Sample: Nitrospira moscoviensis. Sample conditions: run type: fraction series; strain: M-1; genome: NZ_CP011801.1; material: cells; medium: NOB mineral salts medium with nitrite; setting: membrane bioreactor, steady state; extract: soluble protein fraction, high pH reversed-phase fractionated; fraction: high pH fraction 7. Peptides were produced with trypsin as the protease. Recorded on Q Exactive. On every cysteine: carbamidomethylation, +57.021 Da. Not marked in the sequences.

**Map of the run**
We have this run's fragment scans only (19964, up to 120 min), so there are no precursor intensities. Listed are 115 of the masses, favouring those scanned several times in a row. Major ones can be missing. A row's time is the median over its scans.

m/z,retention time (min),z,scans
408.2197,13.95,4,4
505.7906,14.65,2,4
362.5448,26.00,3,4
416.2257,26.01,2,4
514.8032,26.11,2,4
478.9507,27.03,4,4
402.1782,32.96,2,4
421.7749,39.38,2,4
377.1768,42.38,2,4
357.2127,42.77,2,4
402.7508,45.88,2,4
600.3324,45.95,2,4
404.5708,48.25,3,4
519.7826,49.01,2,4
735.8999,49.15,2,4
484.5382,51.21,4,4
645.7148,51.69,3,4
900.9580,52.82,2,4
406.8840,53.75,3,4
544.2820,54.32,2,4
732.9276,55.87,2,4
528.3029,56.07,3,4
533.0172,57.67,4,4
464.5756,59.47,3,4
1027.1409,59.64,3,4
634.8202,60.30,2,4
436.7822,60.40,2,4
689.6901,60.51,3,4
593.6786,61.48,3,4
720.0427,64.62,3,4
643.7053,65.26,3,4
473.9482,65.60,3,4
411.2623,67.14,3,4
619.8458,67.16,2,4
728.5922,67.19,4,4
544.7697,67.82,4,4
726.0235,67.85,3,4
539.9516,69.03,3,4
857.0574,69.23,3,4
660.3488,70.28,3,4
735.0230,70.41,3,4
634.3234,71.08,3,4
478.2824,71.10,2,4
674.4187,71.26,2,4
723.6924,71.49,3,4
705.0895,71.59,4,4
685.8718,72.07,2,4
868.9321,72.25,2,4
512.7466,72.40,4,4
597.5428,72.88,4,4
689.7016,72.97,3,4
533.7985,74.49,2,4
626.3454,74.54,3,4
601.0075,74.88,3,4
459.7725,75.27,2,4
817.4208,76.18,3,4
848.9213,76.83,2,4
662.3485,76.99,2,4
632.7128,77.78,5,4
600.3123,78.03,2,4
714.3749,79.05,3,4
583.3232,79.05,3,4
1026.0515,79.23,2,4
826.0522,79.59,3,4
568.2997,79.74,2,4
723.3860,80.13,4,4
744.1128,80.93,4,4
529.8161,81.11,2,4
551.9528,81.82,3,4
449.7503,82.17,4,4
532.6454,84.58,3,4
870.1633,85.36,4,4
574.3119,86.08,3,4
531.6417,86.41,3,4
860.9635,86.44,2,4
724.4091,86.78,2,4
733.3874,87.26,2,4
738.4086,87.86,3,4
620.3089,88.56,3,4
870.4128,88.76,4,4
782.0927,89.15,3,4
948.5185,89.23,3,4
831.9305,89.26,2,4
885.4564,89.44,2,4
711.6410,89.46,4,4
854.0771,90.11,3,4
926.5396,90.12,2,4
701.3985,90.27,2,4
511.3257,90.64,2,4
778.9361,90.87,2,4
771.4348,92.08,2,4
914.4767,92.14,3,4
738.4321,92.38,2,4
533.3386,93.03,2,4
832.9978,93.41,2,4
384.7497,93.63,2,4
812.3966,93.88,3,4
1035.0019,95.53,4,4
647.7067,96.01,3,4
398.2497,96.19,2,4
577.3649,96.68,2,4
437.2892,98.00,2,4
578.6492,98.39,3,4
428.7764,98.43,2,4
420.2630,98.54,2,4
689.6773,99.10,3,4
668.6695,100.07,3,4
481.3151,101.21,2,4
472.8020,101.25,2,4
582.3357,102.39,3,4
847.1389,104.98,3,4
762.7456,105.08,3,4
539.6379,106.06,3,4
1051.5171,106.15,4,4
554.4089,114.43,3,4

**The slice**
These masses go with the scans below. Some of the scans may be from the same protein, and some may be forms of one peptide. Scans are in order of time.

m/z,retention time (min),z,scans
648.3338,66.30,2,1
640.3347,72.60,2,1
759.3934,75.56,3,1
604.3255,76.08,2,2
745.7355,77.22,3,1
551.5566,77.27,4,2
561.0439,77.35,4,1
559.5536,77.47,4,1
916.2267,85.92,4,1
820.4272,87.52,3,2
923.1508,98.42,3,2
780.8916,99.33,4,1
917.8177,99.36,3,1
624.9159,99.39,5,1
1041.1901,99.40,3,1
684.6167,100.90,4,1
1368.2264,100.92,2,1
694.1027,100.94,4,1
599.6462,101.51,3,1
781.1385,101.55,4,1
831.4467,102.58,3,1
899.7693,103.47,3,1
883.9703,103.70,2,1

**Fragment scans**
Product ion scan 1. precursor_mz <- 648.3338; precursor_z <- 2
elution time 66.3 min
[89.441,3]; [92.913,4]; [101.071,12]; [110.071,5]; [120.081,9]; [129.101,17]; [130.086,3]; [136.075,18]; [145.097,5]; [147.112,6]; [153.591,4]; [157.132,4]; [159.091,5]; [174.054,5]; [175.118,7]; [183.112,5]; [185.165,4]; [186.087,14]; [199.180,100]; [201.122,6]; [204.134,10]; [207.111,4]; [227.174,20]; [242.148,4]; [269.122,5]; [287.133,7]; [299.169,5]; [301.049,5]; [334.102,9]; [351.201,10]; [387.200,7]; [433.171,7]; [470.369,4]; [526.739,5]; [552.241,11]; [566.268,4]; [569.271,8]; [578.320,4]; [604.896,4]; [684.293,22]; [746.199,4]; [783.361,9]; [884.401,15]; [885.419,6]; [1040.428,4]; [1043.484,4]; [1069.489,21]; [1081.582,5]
Annotation: Q immonium at 101.071; F immonium at 120.081; y1-H2O at 129.101; y1-NH3 at 130.086; y1 at 147.112; W immonium at 159.091; TV-H2O internal at 183.112; GQ internal at 186.087; a2 at 199.180; TV internal at 201.122; y2 at 204.134; b2 at 227.174; GQT-H2O internal at 269.122; GQT internal at 287.133; IGQ internal at 299.169; DW(+31.99) internal at 334.102; y3 at 351.201; VDW(+31.99) internal at 433.171; y9-NH3^2 at 526.739; y4-NH3 at 552.241; y4 at 569.271; y5 at 684.293; y6 at 783.361; y7 at 884.401; y9 at 1069.489
First choice: LIGQTVDW(+31.99)FGK
Match confidence: probable
Other candidates: none

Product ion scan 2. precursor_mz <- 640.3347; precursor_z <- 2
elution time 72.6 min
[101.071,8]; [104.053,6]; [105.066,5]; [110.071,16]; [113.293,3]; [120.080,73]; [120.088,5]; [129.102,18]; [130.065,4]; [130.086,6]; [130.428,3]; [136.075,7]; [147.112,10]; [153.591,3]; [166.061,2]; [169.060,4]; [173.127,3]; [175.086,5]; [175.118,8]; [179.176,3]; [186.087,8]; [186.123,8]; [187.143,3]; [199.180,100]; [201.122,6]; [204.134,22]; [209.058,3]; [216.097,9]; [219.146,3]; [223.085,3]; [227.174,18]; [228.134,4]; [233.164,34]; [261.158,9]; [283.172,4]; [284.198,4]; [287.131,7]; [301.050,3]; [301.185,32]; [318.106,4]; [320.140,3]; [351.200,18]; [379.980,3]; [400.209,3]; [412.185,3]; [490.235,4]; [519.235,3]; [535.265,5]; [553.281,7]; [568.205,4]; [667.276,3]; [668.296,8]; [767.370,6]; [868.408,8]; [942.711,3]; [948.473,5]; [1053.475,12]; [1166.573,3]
Against scan 1, this peptide measures about 16.00 Da lighter. Shared peaks include scan 1's b2, y1, y2 and y3. Moved by the same mass: scan 1's y4 to 553.281, y5 to 668.296, y6 to 767.370, y7 to 868.408.
Annotation: Q immonium at 101.071; F immonium at 120.080; y1-H2O at 129.102; y1-NH3 at 130.086; y1 at 147.112; TV-CO internal at 173.127; GQ internal at 186.087; y2-H2O at 186.123; a2 at 199.180; TV internal at 201.122; y2 at 204.134; b2 at 227.174; b3 at 284.198; GQT internal at 287.131; DW(+15.99) internal at 318.106; y3 at 351.200; y8-NH3^2 at 490.235; y4-H2O at 535.265; y4 at 553.281; y5 at 668.296; y6 at 767.370; y7 at 868.408; y10 at 1166.573
First choice: LIGQTVDW(+15.99)FGK
Match confidence: probable
Other candidates: none

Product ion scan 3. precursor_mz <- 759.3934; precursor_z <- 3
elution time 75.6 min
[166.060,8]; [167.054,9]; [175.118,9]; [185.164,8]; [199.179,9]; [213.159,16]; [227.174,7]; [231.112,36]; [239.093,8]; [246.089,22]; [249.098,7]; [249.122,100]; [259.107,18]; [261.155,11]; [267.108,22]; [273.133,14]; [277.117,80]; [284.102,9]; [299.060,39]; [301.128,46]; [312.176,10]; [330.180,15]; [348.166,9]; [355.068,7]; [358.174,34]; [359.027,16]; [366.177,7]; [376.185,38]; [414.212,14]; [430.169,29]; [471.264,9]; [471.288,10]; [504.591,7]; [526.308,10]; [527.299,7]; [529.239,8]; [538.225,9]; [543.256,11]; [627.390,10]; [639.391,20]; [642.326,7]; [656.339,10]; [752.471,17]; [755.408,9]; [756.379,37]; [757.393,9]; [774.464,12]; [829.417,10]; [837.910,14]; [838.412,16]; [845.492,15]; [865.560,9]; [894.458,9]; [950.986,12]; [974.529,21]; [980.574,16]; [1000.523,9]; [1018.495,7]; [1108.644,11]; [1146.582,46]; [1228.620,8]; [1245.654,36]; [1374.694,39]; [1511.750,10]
Annotation: VL-CO internal at 185.164; LI-CO internal at 199.179; VL internal at 213.159; LI internal at 227.174; HE-H2O internal at 249.098; a2 at 249.122; b2-H2O at 259.107; y2 at 261.155; HE internal at 267.108; YH-CO internal at 273.133; b2 at 277.117; YH internal at 301.128; HEV-H2O internal at 348.166; b3-H2O at 358.174; HEV internal at 366.177; b3 at 376.185; IYH internal at 414.212; YHE internal at 430.169; b4-H2O at 471.264; y4 at 471.288; YHEV internal at 529.239; IYHE internal at 543.256; y5 at 627.390; y13^2 at 756.379; y6 at 774.464; y14^2 at 837.910; y14^2 iso1 at 838.412; y7 at 845.492; y15^2 at 894.458; y16^2 at 950.986; y8 at 974.529; y17^2 at 1000.523; y10 at 1146.582; y11-NH3 at 1228.620; y11 at 1245.654; y12 at 1374.694; y13 at 1511.750
First choice: EFVLIYHEVGDEAFRPLNK
Match confidence: secure
Other candidates: none

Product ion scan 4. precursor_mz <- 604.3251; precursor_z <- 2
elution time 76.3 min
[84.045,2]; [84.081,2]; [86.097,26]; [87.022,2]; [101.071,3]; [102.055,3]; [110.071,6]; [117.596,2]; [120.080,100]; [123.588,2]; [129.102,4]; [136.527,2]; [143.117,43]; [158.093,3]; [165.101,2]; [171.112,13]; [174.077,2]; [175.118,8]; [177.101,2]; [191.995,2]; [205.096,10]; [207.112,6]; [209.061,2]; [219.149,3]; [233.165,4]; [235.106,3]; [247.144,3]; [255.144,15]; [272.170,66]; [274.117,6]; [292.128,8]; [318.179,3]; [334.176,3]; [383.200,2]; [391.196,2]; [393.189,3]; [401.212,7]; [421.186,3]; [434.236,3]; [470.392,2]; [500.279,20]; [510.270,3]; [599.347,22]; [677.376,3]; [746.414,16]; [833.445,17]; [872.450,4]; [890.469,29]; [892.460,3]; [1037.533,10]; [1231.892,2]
Annotation: E-H2O immonium at 84.045; L/I immonium at 86.097; E immonium at 102.055; F immonium at 120.080; a2 at 143.117; y1-NH3 at 158.093; b2 at 171.112; y1 at 175.118; FG-CO internal at 177.101; FG internal at 205.096; SF-CO internal at 207.112; FV-CO internal at 219.149; SF internal at 235.106; FV internal at 247.144; y2-NH3 at 255.144; y2 at 272.170; FGS-H2O internal at 274.117; FGS internal at 292.128; b3 at 318.179; SFV internal at 334.176; y3-H2O at 383.200; GSFV internal at 391.196; y3 at 401.212; y4 at 500.279; y9-H2O^2 at 510.270; y5 at 599.347; y6 at 746.414; y7 at 833.445; y8-H2O at 872.450; y8 at 890.469; y9 at 1037.533
First choice: GLFGSFVVEPR
Match confidence: secure
Other candidates: none

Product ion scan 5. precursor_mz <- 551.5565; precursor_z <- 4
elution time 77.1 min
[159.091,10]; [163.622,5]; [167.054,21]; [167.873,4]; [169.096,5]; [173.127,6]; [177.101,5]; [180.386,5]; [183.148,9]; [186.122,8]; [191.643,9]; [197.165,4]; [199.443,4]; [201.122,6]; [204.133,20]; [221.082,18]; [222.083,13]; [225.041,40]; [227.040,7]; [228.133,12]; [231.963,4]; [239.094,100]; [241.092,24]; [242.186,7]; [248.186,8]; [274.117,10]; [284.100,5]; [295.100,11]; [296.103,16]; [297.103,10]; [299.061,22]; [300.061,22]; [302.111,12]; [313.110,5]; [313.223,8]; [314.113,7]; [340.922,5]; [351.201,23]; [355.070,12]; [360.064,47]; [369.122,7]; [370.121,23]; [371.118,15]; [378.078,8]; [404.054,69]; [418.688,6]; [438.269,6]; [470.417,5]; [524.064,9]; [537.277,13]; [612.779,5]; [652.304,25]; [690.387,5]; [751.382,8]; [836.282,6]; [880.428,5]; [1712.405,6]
Annotation: W immonium at 159.091; y2-H2O at 186.122; y2 at 204.133; b2 at 242.186; b3 at 313.223; y3 at 351.201; y4 at 537.277; y5 at 652.304; y6 at 751.382
First choice: IKAPISSDKLIGQTVDWFGK
Match confidence: probable
Other candidates: none

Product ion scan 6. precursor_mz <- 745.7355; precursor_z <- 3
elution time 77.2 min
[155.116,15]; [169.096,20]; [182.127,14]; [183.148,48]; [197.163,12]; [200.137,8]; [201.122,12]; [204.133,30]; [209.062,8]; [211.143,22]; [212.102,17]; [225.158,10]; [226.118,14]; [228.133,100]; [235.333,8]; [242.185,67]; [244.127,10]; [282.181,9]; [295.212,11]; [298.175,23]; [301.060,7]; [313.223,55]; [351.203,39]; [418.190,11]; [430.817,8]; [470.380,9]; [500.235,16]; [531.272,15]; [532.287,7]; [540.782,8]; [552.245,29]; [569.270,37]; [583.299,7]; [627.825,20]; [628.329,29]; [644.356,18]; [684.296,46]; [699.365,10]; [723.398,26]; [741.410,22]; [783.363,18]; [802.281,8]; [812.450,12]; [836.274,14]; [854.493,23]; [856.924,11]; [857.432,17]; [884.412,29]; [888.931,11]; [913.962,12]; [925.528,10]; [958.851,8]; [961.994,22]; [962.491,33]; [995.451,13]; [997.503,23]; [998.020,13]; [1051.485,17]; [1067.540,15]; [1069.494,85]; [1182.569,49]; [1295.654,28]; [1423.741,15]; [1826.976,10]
Against scan 5, the neutral mass is about 31.99 Da heavier. The peaks in common include scan 5's b2, b3, y2 and y3. Moved by the same mass: scan 5's y4 to 569.270, y5 to 684.296, y6 to 783.363.
Annotation: AP internal at 169.096; PI-CO internal at 183.148; KA internal at 200.137; IS internal at 201.122; y2 at 204.133; PI internal at 211.143; b2-NH3 at 225.158; b2 at 242.185; DK internal at 244.127; API internal at 282.181; b3-H2O at 295.212; PIS internal at 298.175; b3 at 313.223; y3 at 351.203; SSDK internal at 418.190; PISSD internal at 500.235; y4-NH3 at 552.245; y4 at 569.270; PISSDK internal at 628.329; y5 at 684.296; y6 at 783.363; b8 at 812.450; y15^2 at 856.924; y15^2 iso1 at 857.432; y7 at 884.412; y17^2 at 961.994; y17^2 iso1 at 962.491; y8-NH3 at 995.451; y18^2 at 997.503; y9-H2O at 1051.485; y9 at 1069.494; y10 at 1182.569; y11 at 1295.654; y12 at 1423.741
First choice: IKAPISSDKLIGQTVDW(+31.99)FGK
Match confidence: probable
Other candidates: none

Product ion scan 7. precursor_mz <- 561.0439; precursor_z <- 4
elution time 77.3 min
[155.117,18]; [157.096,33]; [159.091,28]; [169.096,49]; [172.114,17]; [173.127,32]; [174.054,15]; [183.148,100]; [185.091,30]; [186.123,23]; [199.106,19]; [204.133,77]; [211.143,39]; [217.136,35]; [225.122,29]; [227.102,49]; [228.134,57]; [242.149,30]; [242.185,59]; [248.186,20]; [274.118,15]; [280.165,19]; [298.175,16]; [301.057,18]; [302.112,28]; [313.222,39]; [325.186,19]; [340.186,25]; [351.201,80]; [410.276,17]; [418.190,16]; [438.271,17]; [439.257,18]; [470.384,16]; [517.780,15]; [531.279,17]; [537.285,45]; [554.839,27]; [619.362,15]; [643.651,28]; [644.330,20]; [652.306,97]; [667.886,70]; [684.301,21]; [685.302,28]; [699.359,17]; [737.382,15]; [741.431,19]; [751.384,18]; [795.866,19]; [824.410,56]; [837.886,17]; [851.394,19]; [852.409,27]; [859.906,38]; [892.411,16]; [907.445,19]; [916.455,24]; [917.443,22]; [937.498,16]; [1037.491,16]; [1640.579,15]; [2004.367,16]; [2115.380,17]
Compared with scan 5, this peptide measures about 37.95 Da heavier. Shared peaks include scan 5's b2, b3, y2, y3, y4, y5 and y6.
Annotation: W immonium at 159.091; y2-H2O at 186.123; y2 at 204.133; b2 at 242.185; PIS-H2O internal at 280.165; PIS internal at 298.175; b3 at 313.222; y3 at 351.201; b4 at 410.276; y4 at 537.285; y17^3 at 643.651; y5 at 652.306; b14-NH3^2 at 737.382; y6 at 751.384; y15-NH3^2 at 851.394; y7 at 852.409; y15^2 at 859.906; y16-H2O^2 at 907.445; y16^2 at 916.455; y9 at 1037.491
First choice: IKAPISSDKLIGQTVDWFGK, carrying a calcium ion in place of two protons (+37.947 Da) at an undetermined site
Match confidence: probable
Other candidates: none

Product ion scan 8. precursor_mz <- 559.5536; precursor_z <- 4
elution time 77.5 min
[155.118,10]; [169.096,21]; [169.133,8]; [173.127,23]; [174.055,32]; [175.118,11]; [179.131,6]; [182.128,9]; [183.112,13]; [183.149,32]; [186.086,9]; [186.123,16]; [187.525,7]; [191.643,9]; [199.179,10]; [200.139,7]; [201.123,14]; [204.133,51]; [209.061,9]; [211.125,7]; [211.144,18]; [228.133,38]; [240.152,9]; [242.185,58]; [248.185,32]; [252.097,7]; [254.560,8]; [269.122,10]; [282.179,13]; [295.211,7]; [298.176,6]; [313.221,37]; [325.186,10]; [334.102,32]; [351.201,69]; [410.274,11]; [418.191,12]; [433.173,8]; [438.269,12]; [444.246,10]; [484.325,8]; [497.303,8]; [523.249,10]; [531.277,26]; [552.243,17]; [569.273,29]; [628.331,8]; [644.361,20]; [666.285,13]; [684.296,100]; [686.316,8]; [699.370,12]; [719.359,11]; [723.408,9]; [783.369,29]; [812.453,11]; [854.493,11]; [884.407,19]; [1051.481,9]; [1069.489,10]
The same neutral mass as scan 6, in a different charge state and at about the same time. Recurring here: that scan's b8, y2, y3, y4, y5, y6, y7 and y9.
Annotation: AP internal at 169.096; IS-CO internal at 173.127; IS-H2O internal at 183.112; PI-CO internal at 183.149; GQ internal at 186.086; y2-H2O at 186.123; KA internal at 200.139; IS internal at 201.123; y2 at 204.133; PI internal at 211.144; b2 at 242.185; API internal at 282.179; b3-H2O at 295.211; PIS internal at 298.176; b3 at 313.221; DW(+31.99) internal at 334.102; y3 at 351.201; b4 at 410.274; SSDK internal at 418.191; VDW(+31.99) internal at 433.173; SDKL internal at 444.246; y4-NH3 at 552.243; y4 at 569.273; PISSDK internal at 628.331; y5-H2O at 666.285; y5 at 684.296; y6 at 783.369; b8 at 812.453; y7 at 884.407; y9-H2O at 1051.481; y9 at 1069.489
First choice: IKAPISSDKLIGQTVDW(+31.99)FGK
Match confidence: probable
Other candidates: none

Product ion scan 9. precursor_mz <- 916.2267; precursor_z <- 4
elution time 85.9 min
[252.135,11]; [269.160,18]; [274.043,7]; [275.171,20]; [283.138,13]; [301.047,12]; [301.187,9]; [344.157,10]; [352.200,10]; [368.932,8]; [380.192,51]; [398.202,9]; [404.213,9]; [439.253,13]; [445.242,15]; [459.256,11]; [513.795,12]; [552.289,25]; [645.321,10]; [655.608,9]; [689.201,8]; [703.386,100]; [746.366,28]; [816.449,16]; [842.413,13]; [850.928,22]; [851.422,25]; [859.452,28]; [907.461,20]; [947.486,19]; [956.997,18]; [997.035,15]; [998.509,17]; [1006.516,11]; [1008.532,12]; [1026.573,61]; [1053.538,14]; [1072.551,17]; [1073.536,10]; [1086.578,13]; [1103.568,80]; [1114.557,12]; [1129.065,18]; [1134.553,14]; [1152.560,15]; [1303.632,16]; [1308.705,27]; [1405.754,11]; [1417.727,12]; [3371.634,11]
Annotation: PPG internal at 252.135; y3 at 275.171; PGQ internal at 283.138; TAGN internal at 344.157; PPGQ internal at 380.192; y4 at 404.213; PIEV internal at 439.253; y10^2 at 513.795; y14^2 at 703.386; y8 at 816.449; b15-NH3^2 at 842.413; b15^2 at 850.928; b15^2 iso1 at 851.422; b16^2 at 907.461; b17^2 at 956.997; b18-H2O^2 at 998.509; y10 at 1026.573; b31^3 at 1086.578; b10-H2O at 1134.553; b10 at 1152.560; y13 at 1308.705; y14 at 1405.754
First choice: ELMVQVHDTVPHTVNIVTAGNPPGQPIEVALEAGK isolated at M+1
Match confidence: probable
Other candidates: none

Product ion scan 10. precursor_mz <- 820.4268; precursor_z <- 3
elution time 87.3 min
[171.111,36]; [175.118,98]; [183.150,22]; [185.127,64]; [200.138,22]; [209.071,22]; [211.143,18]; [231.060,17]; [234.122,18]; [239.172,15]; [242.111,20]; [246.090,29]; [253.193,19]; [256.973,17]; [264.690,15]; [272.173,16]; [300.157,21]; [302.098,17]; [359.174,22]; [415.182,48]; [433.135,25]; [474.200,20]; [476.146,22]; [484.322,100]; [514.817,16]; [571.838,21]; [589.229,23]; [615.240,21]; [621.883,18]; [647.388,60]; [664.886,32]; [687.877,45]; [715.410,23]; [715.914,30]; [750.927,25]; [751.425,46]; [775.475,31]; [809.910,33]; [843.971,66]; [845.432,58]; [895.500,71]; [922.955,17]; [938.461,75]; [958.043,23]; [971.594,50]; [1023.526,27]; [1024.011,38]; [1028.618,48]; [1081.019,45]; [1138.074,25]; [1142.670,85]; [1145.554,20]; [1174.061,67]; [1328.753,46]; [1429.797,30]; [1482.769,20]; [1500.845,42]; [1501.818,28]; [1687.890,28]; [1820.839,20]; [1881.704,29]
Annotation: y1 at 175.118; b2 at 185.127; DD internal at 231.060; MN internal at 246.090; b3 at 300.157; MNL internal at 359.174; b4 at 415.182; DMNL internal at 474.200; DDMN internal at 476.146; y4 at 484.322; y9^2 at 514.817; y10^2 at 571.838; y5 at 647.388; y12^2 at 664.886; y13^2 at 715.410; y13^2 iso1 at 715.914; y14^2 at 750.927; y6 at 775.475; y15^2 at 843.971; y8 at 971.594; y9 at 1028.618; y20^2 at 1138.074; y10 at 1142.670; y12 at 1328.753; y13 at 1429.797; y14 at 1500.845
First choice: AIDDMNLWATSVNGPVKYPVIR
Match confidence: secure
Other candidates: none

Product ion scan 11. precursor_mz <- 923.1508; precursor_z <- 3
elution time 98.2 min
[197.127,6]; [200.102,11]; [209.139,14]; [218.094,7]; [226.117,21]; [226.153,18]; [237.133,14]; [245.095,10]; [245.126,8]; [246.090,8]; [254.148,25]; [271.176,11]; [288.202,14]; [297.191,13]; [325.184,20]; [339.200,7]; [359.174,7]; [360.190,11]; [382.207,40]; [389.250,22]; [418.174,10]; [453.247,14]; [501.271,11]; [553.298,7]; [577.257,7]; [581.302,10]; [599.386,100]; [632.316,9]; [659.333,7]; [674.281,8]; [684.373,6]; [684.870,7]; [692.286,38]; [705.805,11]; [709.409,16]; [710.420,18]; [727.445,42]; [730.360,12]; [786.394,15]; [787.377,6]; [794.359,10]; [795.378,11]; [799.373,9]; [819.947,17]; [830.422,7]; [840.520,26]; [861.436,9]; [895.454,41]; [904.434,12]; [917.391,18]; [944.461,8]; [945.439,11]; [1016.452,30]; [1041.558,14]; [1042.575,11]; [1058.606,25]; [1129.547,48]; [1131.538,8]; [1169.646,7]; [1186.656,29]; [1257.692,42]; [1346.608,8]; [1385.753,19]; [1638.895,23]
Annotation: QA internal at 200.102; b2-H2O at 226.117; PGV internal at 254.148; y2-NH3 at 271.176; y2 at 288.202; PGAV internal at 325.184; IQP internal at 339.200; PGVQ internal at 382.207; y3 at 389.250; AQW(+31.99) internal at 418.174; PGVQA internal at 453.247; b5 at 577.257; PGVQAQ internal at 581.302; y5 at 599.386; b6-H2O at 674.281; y11-H2O^2 at 684.373; y11-NH3^2 at 684.870; b6 at 692.286; y6-NH3 at 710.420; y6 at 727.445; y14^2 at 819.947; y7 at 840.520; b9 at 917.391; b10 at 1016.452; y8-NH3 at 1041.558; y8 at 1058.606; b11 at 1129.547; y21^2 at 1169.646; y9 at 1186.656; y10 at 1257.692; y11 at 1385.753; y14 at 1638.895
First choice: DKEGFDPGAVIPGVQAQW(+31.99)IQPLTIR
Match confidence: probable
Other candidates: none

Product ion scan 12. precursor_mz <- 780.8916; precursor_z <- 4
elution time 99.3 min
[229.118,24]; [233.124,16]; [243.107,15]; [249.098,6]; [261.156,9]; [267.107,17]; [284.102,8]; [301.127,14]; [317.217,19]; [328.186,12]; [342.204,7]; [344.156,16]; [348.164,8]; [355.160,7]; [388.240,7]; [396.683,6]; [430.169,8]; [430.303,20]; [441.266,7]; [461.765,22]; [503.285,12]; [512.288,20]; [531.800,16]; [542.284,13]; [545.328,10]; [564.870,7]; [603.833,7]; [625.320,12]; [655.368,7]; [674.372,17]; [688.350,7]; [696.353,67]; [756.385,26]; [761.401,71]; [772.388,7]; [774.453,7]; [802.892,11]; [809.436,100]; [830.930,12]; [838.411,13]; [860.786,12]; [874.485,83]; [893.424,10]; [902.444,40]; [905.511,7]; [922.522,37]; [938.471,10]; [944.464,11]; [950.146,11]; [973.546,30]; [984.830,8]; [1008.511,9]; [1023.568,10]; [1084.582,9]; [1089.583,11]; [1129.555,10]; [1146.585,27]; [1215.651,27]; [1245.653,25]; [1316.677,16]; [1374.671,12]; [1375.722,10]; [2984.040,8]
Relative to scan 3, the neutral mass is about 844.38 Da heavier. Shared peaks include scan 3's y2, y6, y10, y11 and y13^2.
Annotation: y2 at 261.156; y13^2 at 756.385; y6 at 774.453; b16^2 at 938.471; y24^3 at 950.146; y9 at 1089.583; y10-NH3 at 1129.555; y10 at 1146.585; y11 at 1245.653
First choice: NGTGPDFREFVLIYHEVGDEAFRPLNK
Match confidence: probable
Other candidates: none

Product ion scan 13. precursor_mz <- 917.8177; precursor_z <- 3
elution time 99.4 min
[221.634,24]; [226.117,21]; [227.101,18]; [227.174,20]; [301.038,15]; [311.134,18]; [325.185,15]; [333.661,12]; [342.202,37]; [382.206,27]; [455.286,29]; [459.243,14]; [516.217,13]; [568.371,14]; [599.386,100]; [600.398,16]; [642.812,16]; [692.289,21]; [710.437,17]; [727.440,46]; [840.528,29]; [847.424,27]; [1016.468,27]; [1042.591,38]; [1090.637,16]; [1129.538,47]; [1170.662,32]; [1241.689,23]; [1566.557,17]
Annotation: b2-H2O at 226.117; b2-NH3 at 227.101; PGAV internal at 325.185; PGVQ internal at 382.206; y5 at 599.386; b6 at 692.289; y6 at 727.440; y7 at 840.528; b10 at 1016.468; y8 at 1042.591; b11 at 1129.538; y9 at 1170.662; y10 at 1241.689
First choice: DKEGFDPGAVIPGVQAQW(+15.99)IQPLTIR
Match confidence: uncertain
Other candidates: none

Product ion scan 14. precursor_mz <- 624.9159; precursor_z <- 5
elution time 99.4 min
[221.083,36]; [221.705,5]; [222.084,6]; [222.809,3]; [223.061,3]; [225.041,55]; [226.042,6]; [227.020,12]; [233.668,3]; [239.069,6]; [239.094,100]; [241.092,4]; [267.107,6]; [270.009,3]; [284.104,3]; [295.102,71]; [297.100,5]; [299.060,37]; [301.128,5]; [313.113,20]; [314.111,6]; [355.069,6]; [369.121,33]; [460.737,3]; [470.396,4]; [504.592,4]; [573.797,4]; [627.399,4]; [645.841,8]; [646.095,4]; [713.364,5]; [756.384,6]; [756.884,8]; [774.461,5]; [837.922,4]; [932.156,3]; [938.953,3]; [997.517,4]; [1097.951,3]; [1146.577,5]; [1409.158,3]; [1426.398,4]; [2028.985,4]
Same neutral mass as scan 12, in a different charge state and at about the same time. The peaks in common include that scan's y6, y10 and y13^2.
Annotation: b4-NH3 at 313.113; y13^3 at 504.592; y10^2 at 573.797; y5 at 627.399; y13^2 at 756.384; y13^2 iso1 at 756.884; y6 at 774.461; y14^2 at 837.922; y10 at 1146.577
First choice: NGTGPDFREFVLIYHEVGDEAFRPLNK
Match confidence: uncertain
Other candidates: none

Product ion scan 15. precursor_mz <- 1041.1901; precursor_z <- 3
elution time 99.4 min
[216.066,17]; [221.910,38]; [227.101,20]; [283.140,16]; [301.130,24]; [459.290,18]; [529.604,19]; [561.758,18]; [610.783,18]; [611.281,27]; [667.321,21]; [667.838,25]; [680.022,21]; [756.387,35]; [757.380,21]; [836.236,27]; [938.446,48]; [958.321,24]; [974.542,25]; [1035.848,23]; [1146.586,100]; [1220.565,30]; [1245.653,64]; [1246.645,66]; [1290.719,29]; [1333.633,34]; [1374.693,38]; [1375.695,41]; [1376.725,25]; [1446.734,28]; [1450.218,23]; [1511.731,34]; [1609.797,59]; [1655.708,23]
Annotation: YH internal at 301.130; b11^2 at 610.783; b11^2 iso1 at 611.281; b12^2 at 667.321; y13^2 at 756.387; b16^2 at 938.446; y8 at 974.542; y10 at 1146.586; b11 at 1220.565; y11 at 1245.653; y11 iso1 at 1246.645; b12 at 1333.633; y12 at 1374.693; y12 iso1 at 1375.695; b13 at 1446.734; y13 at 1511.731; b14 at 1609.797
First choice: NGTGPDFREFVLIYHEVGDEAFRPLNK isolated at M+1
Match confidence: probable
Other candidates: none

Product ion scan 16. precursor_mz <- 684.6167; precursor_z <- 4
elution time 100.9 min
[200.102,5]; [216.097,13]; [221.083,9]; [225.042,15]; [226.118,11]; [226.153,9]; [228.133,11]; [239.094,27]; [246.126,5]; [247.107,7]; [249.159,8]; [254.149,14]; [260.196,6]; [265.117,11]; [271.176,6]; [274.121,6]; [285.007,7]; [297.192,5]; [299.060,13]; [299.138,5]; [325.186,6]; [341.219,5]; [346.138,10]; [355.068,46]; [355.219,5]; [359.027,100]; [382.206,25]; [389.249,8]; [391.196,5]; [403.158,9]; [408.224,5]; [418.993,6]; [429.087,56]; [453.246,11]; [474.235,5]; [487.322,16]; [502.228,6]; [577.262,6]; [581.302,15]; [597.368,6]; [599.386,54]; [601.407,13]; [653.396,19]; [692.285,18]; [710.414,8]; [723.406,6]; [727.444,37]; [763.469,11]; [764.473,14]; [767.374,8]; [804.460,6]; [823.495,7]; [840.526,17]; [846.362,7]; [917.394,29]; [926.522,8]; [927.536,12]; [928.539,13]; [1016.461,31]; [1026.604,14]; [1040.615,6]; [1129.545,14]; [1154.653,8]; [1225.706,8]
Compared with scan 11, this peptide measures about 31.99 Da lighter. Shared peaks include scan 11's b6, b9, b10, b11, y3, y5, y6 and y7. Moved by the same mass: scan 11's y8 to 1026.604, y9 to 1154.653, y10 to 1225.706.
Annotation: b2-H2O at 226.118; GAV internal at 228.133; PGV internal at 254.149; y2-NH3 at 271.176; PGAV internal at 325.186; GAVI internal at 341.219; y6-H2O^2 at 355.219; PGVQ internal at 382.206; y3 at 389.249; PGVQA internal at 453.246; b5 at 577.262; PGVQAQ internal at 581.302; y5 at 599.386; b6 at 692.285; y6-NH3 at 710.414; y6 at 727.444; y7-NH3 at 823.495; y7 at 840.526; b8 at 846.362; b9 at 917.394; b10 at 1016.461; y8 at 1026.604; b11 at 1129.545; y9 at 1154.653; y10 at 1225.706
First choice: DKEGFDPGAVIPGVQAQWIQPLTIR
Match confidence: secure
Other candidates: none

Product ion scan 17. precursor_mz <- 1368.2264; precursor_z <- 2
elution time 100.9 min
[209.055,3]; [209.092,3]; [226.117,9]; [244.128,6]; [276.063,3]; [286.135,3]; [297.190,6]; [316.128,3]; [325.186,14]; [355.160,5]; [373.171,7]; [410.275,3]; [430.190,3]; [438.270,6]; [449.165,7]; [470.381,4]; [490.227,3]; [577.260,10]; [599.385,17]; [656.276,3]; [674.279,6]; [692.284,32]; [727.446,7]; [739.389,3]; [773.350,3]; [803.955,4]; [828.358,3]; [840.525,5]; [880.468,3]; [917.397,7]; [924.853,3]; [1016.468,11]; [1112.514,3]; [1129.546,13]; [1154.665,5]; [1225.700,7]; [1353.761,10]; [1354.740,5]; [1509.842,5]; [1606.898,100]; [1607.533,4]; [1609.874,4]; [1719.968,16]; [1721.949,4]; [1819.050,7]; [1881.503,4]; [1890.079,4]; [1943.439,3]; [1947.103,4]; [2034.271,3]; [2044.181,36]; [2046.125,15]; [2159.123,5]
Same neutral mass as scan 16, at another charge and at about the same time. Recurring here: that scan's b9, b10, b11, y5, y6, y7, y9 and y10.
Annotation: b2-H2O at 226.117; b2 at 244.128; PGAV internal at 325.186; b3-H2O at 355.160; b3 at 373.171; b4 at 430.190; PGAVI internal at 438.270; EGFD internal at 449.165; b5 at 577.260; y5 at 599.385; b6-H2O at 674.279; b6 at 692.284; y6 at 727.446; y14^2 at 803.955; b8-H2O at 828.358; y7 at 840.525; b9 at 917.397; b10 at 1016.468; b11-NH3 at 1112.514; b11 at 1129.546; y9 at 1154.665; y10 at 1225.700; y11 at 1353.761; y13 at 1509.842; y14 at 1606.898; y15 at 1719.968; y16 at 1819.050; y17 at 1890.079; y18 at 1947.103; y19 at 2044.181
First choice: DKEGFDPGAVIPGVQAQWIQPLTIR
Match confidence: secure
Other candidates: none

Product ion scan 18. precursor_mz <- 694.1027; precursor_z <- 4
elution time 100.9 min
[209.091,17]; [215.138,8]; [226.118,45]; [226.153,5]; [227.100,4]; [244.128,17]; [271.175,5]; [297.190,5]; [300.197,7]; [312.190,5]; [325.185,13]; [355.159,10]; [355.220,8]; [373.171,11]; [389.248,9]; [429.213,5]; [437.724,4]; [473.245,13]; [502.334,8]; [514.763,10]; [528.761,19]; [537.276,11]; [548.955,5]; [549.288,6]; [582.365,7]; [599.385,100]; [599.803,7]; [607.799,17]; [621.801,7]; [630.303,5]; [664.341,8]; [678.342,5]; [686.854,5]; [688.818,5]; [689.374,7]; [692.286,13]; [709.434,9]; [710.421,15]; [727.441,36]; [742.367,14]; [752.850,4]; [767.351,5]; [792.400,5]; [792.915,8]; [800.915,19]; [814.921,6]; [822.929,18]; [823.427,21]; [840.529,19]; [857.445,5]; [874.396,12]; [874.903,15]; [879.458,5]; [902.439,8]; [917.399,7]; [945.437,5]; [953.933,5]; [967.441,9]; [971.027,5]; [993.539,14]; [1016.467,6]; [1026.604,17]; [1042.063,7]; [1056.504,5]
Annotation: none made
First choice: no peptide assigned

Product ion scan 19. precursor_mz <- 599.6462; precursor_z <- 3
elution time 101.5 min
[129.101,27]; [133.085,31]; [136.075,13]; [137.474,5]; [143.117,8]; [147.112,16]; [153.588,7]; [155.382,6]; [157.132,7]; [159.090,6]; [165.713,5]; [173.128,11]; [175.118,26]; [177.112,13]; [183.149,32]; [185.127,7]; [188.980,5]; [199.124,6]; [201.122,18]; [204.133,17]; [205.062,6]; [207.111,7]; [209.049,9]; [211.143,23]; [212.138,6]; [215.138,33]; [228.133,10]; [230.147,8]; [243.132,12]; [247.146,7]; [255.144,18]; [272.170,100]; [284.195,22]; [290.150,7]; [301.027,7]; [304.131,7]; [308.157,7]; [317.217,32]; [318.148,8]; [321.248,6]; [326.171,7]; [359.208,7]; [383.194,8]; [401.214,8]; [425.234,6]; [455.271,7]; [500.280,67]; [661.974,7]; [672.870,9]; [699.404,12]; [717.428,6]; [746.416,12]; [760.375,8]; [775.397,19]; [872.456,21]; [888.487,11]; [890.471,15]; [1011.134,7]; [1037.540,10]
Relative to scan 4, this peptide measures about 589.28 Da heavier. Shared peaks include scan 4's y1, y2, y3, y4, y6, y8 and y9.
Annotation: y1 at 175.118; a2 at 215.138; b2 at 243.132; y2-NH3 at 255.144; y2 at 272.170; VM(+15.99)G internal at 304.131; M(+15.99)GL internal at 318.148; b3-H2O at 326.171; y3 at 401.214; b4-H2O at 425.234; y4 at 500.280; y6 at 746.416; y8-H2O at 872.456; y8 at 890.471; y9 at 1037.540
First choice: ELTVM(+15.99)GLFGSFVVEPR
Match confidence: secure
Other candidates: none

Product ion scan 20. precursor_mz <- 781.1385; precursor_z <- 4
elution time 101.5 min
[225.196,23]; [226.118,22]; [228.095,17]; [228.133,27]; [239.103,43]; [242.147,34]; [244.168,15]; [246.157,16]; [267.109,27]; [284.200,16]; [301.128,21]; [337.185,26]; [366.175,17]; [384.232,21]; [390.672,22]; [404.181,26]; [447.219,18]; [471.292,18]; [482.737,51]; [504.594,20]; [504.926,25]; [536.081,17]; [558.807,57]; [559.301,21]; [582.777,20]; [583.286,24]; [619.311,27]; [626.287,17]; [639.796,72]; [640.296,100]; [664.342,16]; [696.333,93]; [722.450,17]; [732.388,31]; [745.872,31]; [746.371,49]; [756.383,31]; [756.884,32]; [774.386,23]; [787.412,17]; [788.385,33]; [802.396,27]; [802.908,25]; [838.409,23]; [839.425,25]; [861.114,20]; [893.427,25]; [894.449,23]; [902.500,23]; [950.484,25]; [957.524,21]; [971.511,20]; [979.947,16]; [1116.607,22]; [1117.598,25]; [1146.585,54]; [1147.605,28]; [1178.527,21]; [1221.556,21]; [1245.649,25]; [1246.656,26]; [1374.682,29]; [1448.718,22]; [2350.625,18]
Annotation: y4 at 471.292; y13^3 at 504.594; y13^3 iso1 at 504.926; b15^3 at 583.286; y13^2 at 756.383; y13^2 iso1 at 756.884; y15^2 at 894.449; y8-NH3 at 957.524; y10 at 1146.585; b11 at 1221.556; y11 at 1245.649; y11 iso1 at 1246.656; y12 at 1374.682
First choice: N(+0.98)GTGPDFREFVLIYHEVGDEAFRPLNK
Match confidence: uncertain
Other candidates: none

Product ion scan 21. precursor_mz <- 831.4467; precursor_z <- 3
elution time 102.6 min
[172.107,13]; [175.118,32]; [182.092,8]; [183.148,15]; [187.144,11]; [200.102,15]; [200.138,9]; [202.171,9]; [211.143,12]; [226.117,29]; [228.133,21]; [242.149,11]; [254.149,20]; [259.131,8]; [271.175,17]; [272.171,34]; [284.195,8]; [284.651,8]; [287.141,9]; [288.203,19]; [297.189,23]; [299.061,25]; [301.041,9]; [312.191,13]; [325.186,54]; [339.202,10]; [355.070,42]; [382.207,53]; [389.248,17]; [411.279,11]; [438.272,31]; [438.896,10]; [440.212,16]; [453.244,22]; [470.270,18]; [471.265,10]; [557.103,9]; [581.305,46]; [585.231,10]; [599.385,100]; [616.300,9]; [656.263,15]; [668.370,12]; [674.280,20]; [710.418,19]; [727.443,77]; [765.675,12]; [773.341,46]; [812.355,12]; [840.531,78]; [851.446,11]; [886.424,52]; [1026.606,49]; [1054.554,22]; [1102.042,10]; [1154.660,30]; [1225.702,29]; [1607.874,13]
Compared with scan 16, the neutral mass is about 243.12 Da lighter. Shared peaks include that scan's y3, y5, y6, y7, y8, y9 and y10. Moved by the same mass: that scan's b9 to 674.280 (b7 here), b10 to 773.341 (b8 here), b11 to 886.424 (b9 here).
Annotation: QA-CO internal at 172.107; y1 at 175.118; IP-CO internal at 183.148; QA internal at 200.102; VQ-CO internal at 200.138; IP internal at 211.143; QP internal at 226.117; VQ internal at 228.133; IQ internal at 242.149; PGV internal at 254.149; y2-NH3 at 271.175; AVI internal at 284.195; y2 at 288.203; PLT internal at 312.191; PGAV internal at 325.186; IQP internal at 339.202; PGVQ internal at 382.207; y3 at 389.248; PGAVI internal at 438.272; PGVQA internal at 453.244; PGVQAQ internal at 581.305; b6-H2O at 585.231; y5 at 599.385; b7-H2O at 656.263; y11-H2O^2 at 668.370; b7 at 674.280; y6-NH3 at 710.418; y6 at 727.443; b8 at 773.341; y7 at 840.531; b9 at 886.424; y8 at 1026.606; y9 at 1154.660; y10 at 1225.702
First choice: EGFDPGAVIPGVQAQWIQPLTIR
Match confidence: secure
Other candidates: none

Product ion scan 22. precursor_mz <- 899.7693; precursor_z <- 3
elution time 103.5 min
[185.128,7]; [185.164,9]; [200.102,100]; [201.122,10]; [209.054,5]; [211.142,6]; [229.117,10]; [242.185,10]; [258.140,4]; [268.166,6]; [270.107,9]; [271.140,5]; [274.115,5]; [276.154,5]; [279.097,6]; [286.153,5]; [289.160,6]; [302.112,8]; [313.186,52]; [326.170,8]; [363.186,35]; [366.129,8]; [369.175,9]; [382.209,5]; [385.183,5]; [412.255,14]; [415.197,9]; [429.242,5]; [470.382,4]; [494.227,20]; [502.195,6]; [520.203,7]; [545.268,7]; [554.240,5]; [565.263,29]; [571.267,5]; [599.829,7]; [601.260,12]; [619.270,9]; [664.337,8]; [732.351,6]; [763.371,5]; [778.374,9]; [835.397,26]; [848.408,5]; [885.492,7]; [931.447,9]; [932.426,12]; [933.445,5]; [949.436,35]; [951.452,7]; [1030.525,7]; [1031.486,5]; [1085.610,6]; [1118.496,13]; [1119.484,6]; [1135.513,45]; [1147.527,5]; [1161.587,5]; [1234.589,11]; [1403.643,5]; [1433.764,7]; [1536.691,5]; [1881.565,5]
Annotation: b2 at 200.102; TV internal at 201.122; LD internal at 229.117; y2-H2O at 258.140; GNV internal at 271.140; DW-CO internal at 274.115; y2 at 276.154; YD internal at 279.097; WV internal at 286.153; DW internal at 302.112; b3 at 313.186; y3 at 363.186; SYD internal at 366.129; NGNV internal at 385.183; b4 at 412.255; LDW internal at 415.197; y4 at 494.227; y5 at 565.263; y6 at 664.337; y7 at 778.374; y8 at 835.397; b8 at 848.408; b9-H2O at 931.447; b9-NH3 at 932.426; y9 at 949.436; y17-H2O^2 at 951.452; b10-H2O at 1030.525; y10-NH3 at 1118.496; y10 at 1135.513; y11 at 1234.589; y12-NH3 at 1403.643
First choice: AQIVSYDATVLDWVWNGNVAMSEK isolated at M+1
Match confidence: secure
Other candidates: none

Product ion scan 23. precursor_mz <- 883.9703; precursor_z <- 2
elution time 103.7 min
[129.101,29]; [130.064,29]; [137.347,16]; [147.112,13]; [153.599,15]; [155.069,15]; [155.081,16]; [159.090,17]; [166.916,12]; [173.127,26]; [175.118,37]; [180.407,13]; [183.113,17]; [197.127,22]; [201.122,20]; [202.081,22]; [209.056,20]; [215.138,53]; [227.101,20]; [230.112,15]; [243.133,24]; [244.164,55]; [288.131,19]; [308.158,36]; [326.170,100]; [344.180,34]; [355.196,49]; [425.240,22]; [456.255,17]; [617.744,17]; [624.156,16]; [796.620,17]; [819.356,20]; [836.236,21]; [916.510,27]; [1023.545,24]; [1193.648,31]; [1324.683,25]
Annotation: y1-H2O at 129.101; y1 at 147.112; TV-CO internal at 173.127; TV-H2O internal at 183.113; TV internal at 201.122; a2 at 215.138; EP internal at 227.101; b2 at 243.133; y2 at 244.164; b3-H2O at 326.170; b3 at 344.180; y3-H2O at 355.196; b4-H2O at 425.240; y9 at 1023.545; y11 at 1193.648; y12 at 1324.683
First choice: ELTVMGLFGTFVVEPK
Match confidence: probable
Other candidates: none

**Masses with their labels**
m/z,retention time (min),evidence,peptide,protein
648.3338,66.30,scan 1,LIGQTVDW(+31.99)FGK,Plastocyanin-like domain-containing protein (A0A0K2GHG0)
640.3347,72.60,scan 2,LIGQTVDW(+15.99)FGK,Plastocyanin-like domain-containing protein (A0A0K2GHG0)
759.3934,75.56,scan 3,EFVLIYHEVGDEAFRPLNK,Plastocyanin-like domain-containing protein (A0A0K2GHG0)
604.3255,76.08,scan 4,GLFGSFVVEPR,Plastocyanin-like domain-containing protein (A0A0K2GHG0)
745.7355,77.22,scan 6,IKAPISSDKLIGQTVDW(+31.99)FGK,Plastocyanin-like domain-containing protein (A0A0K2GHG0)
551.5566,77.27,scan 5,IKAPISSDKLIGQTVDWFGK,Plastocyanin-like domain-containing protein (A0A0K2GHG0)
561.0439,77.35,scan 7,IKAPISSDKLIGQTVDWFGK with a calcium ion in place of two protons (+37.947 Da); the site is not settled,Plastocyanin-like domain-containing protein (A0A0K2GHG0)
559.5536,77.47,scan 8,IKAPISSDKLIGQTVDW(+31.99)FGK,Plastocyanin-like domain-containing protein (A0A0K2GHG0)
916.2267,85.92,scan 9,ELMVQVHDTVPHTVNIVTAGNPPGQPIEVALEAGK isolated at M+1,Plastocyanin-like domain-containing protein (A0A0K2GHG0)
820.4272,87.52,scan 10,AIDDMNLWATSVNGPVKYPVIR,Plastocyanin-like domain-containing protein (A0A0K2GHG0)
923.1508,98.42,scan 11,DKEGFDPGAVIPGVQAQW(+31.99)IQPLTIR,Plastocyanin-like domain-containing protein (A0A0K2GHG0)
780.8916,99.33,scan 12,NGTGPDFREFVLIYHEVGDEAFRPLNK,Plastocyanin-like domain-containing protein (A0A0K2GHG0)
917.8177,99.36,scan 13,DKEGFDPGAVIPGVQAQW(+15.99)IQPLTIR (only a guess),"Plastocyanin-like domain-containing protein (A0A0K2GHG0), if the peptide is right"
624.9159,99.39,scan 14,NGTGPDFREFVLIYHEVGDEAFRPLNK (uncertain),"Plastocyanin-like domain-containing protein (A0A0K2GHG0), if the peptide is right"
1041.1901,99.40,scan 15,NGTGPDFREFVLIYHEVGDEAFRPLNK isolated at M+1,Plastocyanin-like domain-containing protein (A0A0K2GHG0)
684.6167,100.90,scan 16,DKEGFDPGAVIPGVQAQWIQPLTIR,Plastocyanin-like domain-containing protein (A0A0K2GHG0)
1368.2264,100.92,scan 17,DKEGFDPGAVIPGVQAQWIQPLTIR,Plastocyanin-like domain-containing protein (A0A0K2GHG0)
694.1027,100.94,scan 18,unknown,-
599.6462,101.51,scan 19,ELTVM(+15.99)GLFGSFVVEPR,Plastocyanin-like domain-containing protein (A0A0K2GHG0)
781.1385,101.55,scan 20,N(+0.98)GTGPDFREFVLIYHEVGDEAFRPLNK (only a guess),"Plastocyanin-like domain-containing protein (A0A0K2GHG0), if the peptide is right"
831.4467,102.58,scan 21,EGFDPGAVIPGVQAQWIQPLTIR,Plastocyanin-like domain-containing protein (A0A0K2GHG0)
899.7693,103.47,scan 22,AQIVSYDATVLDWVWNGNVAMSEK isolated at M+1,Plastocyanin-like domain-containing protein (A0A0K2GHG0)
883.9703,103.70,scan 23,ELTVMGLFGTFVVEPK,a variant or close relative of Plastocyanin-like domain-containing protein (A0A0K2GHG0)

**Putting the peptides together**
- Scans 1, 2, 3, 4, 5, 6, 7, 8, 9, 10, 11, 12, 15, 16, 17, 19, 21, 22 and 23: 12 peptides of Plastocyanin-like domain-containing protein (NITMOv2_3660, A0A0K2GHG0) or of its close relatives. Scans 13, 14 and 20 may belong here too.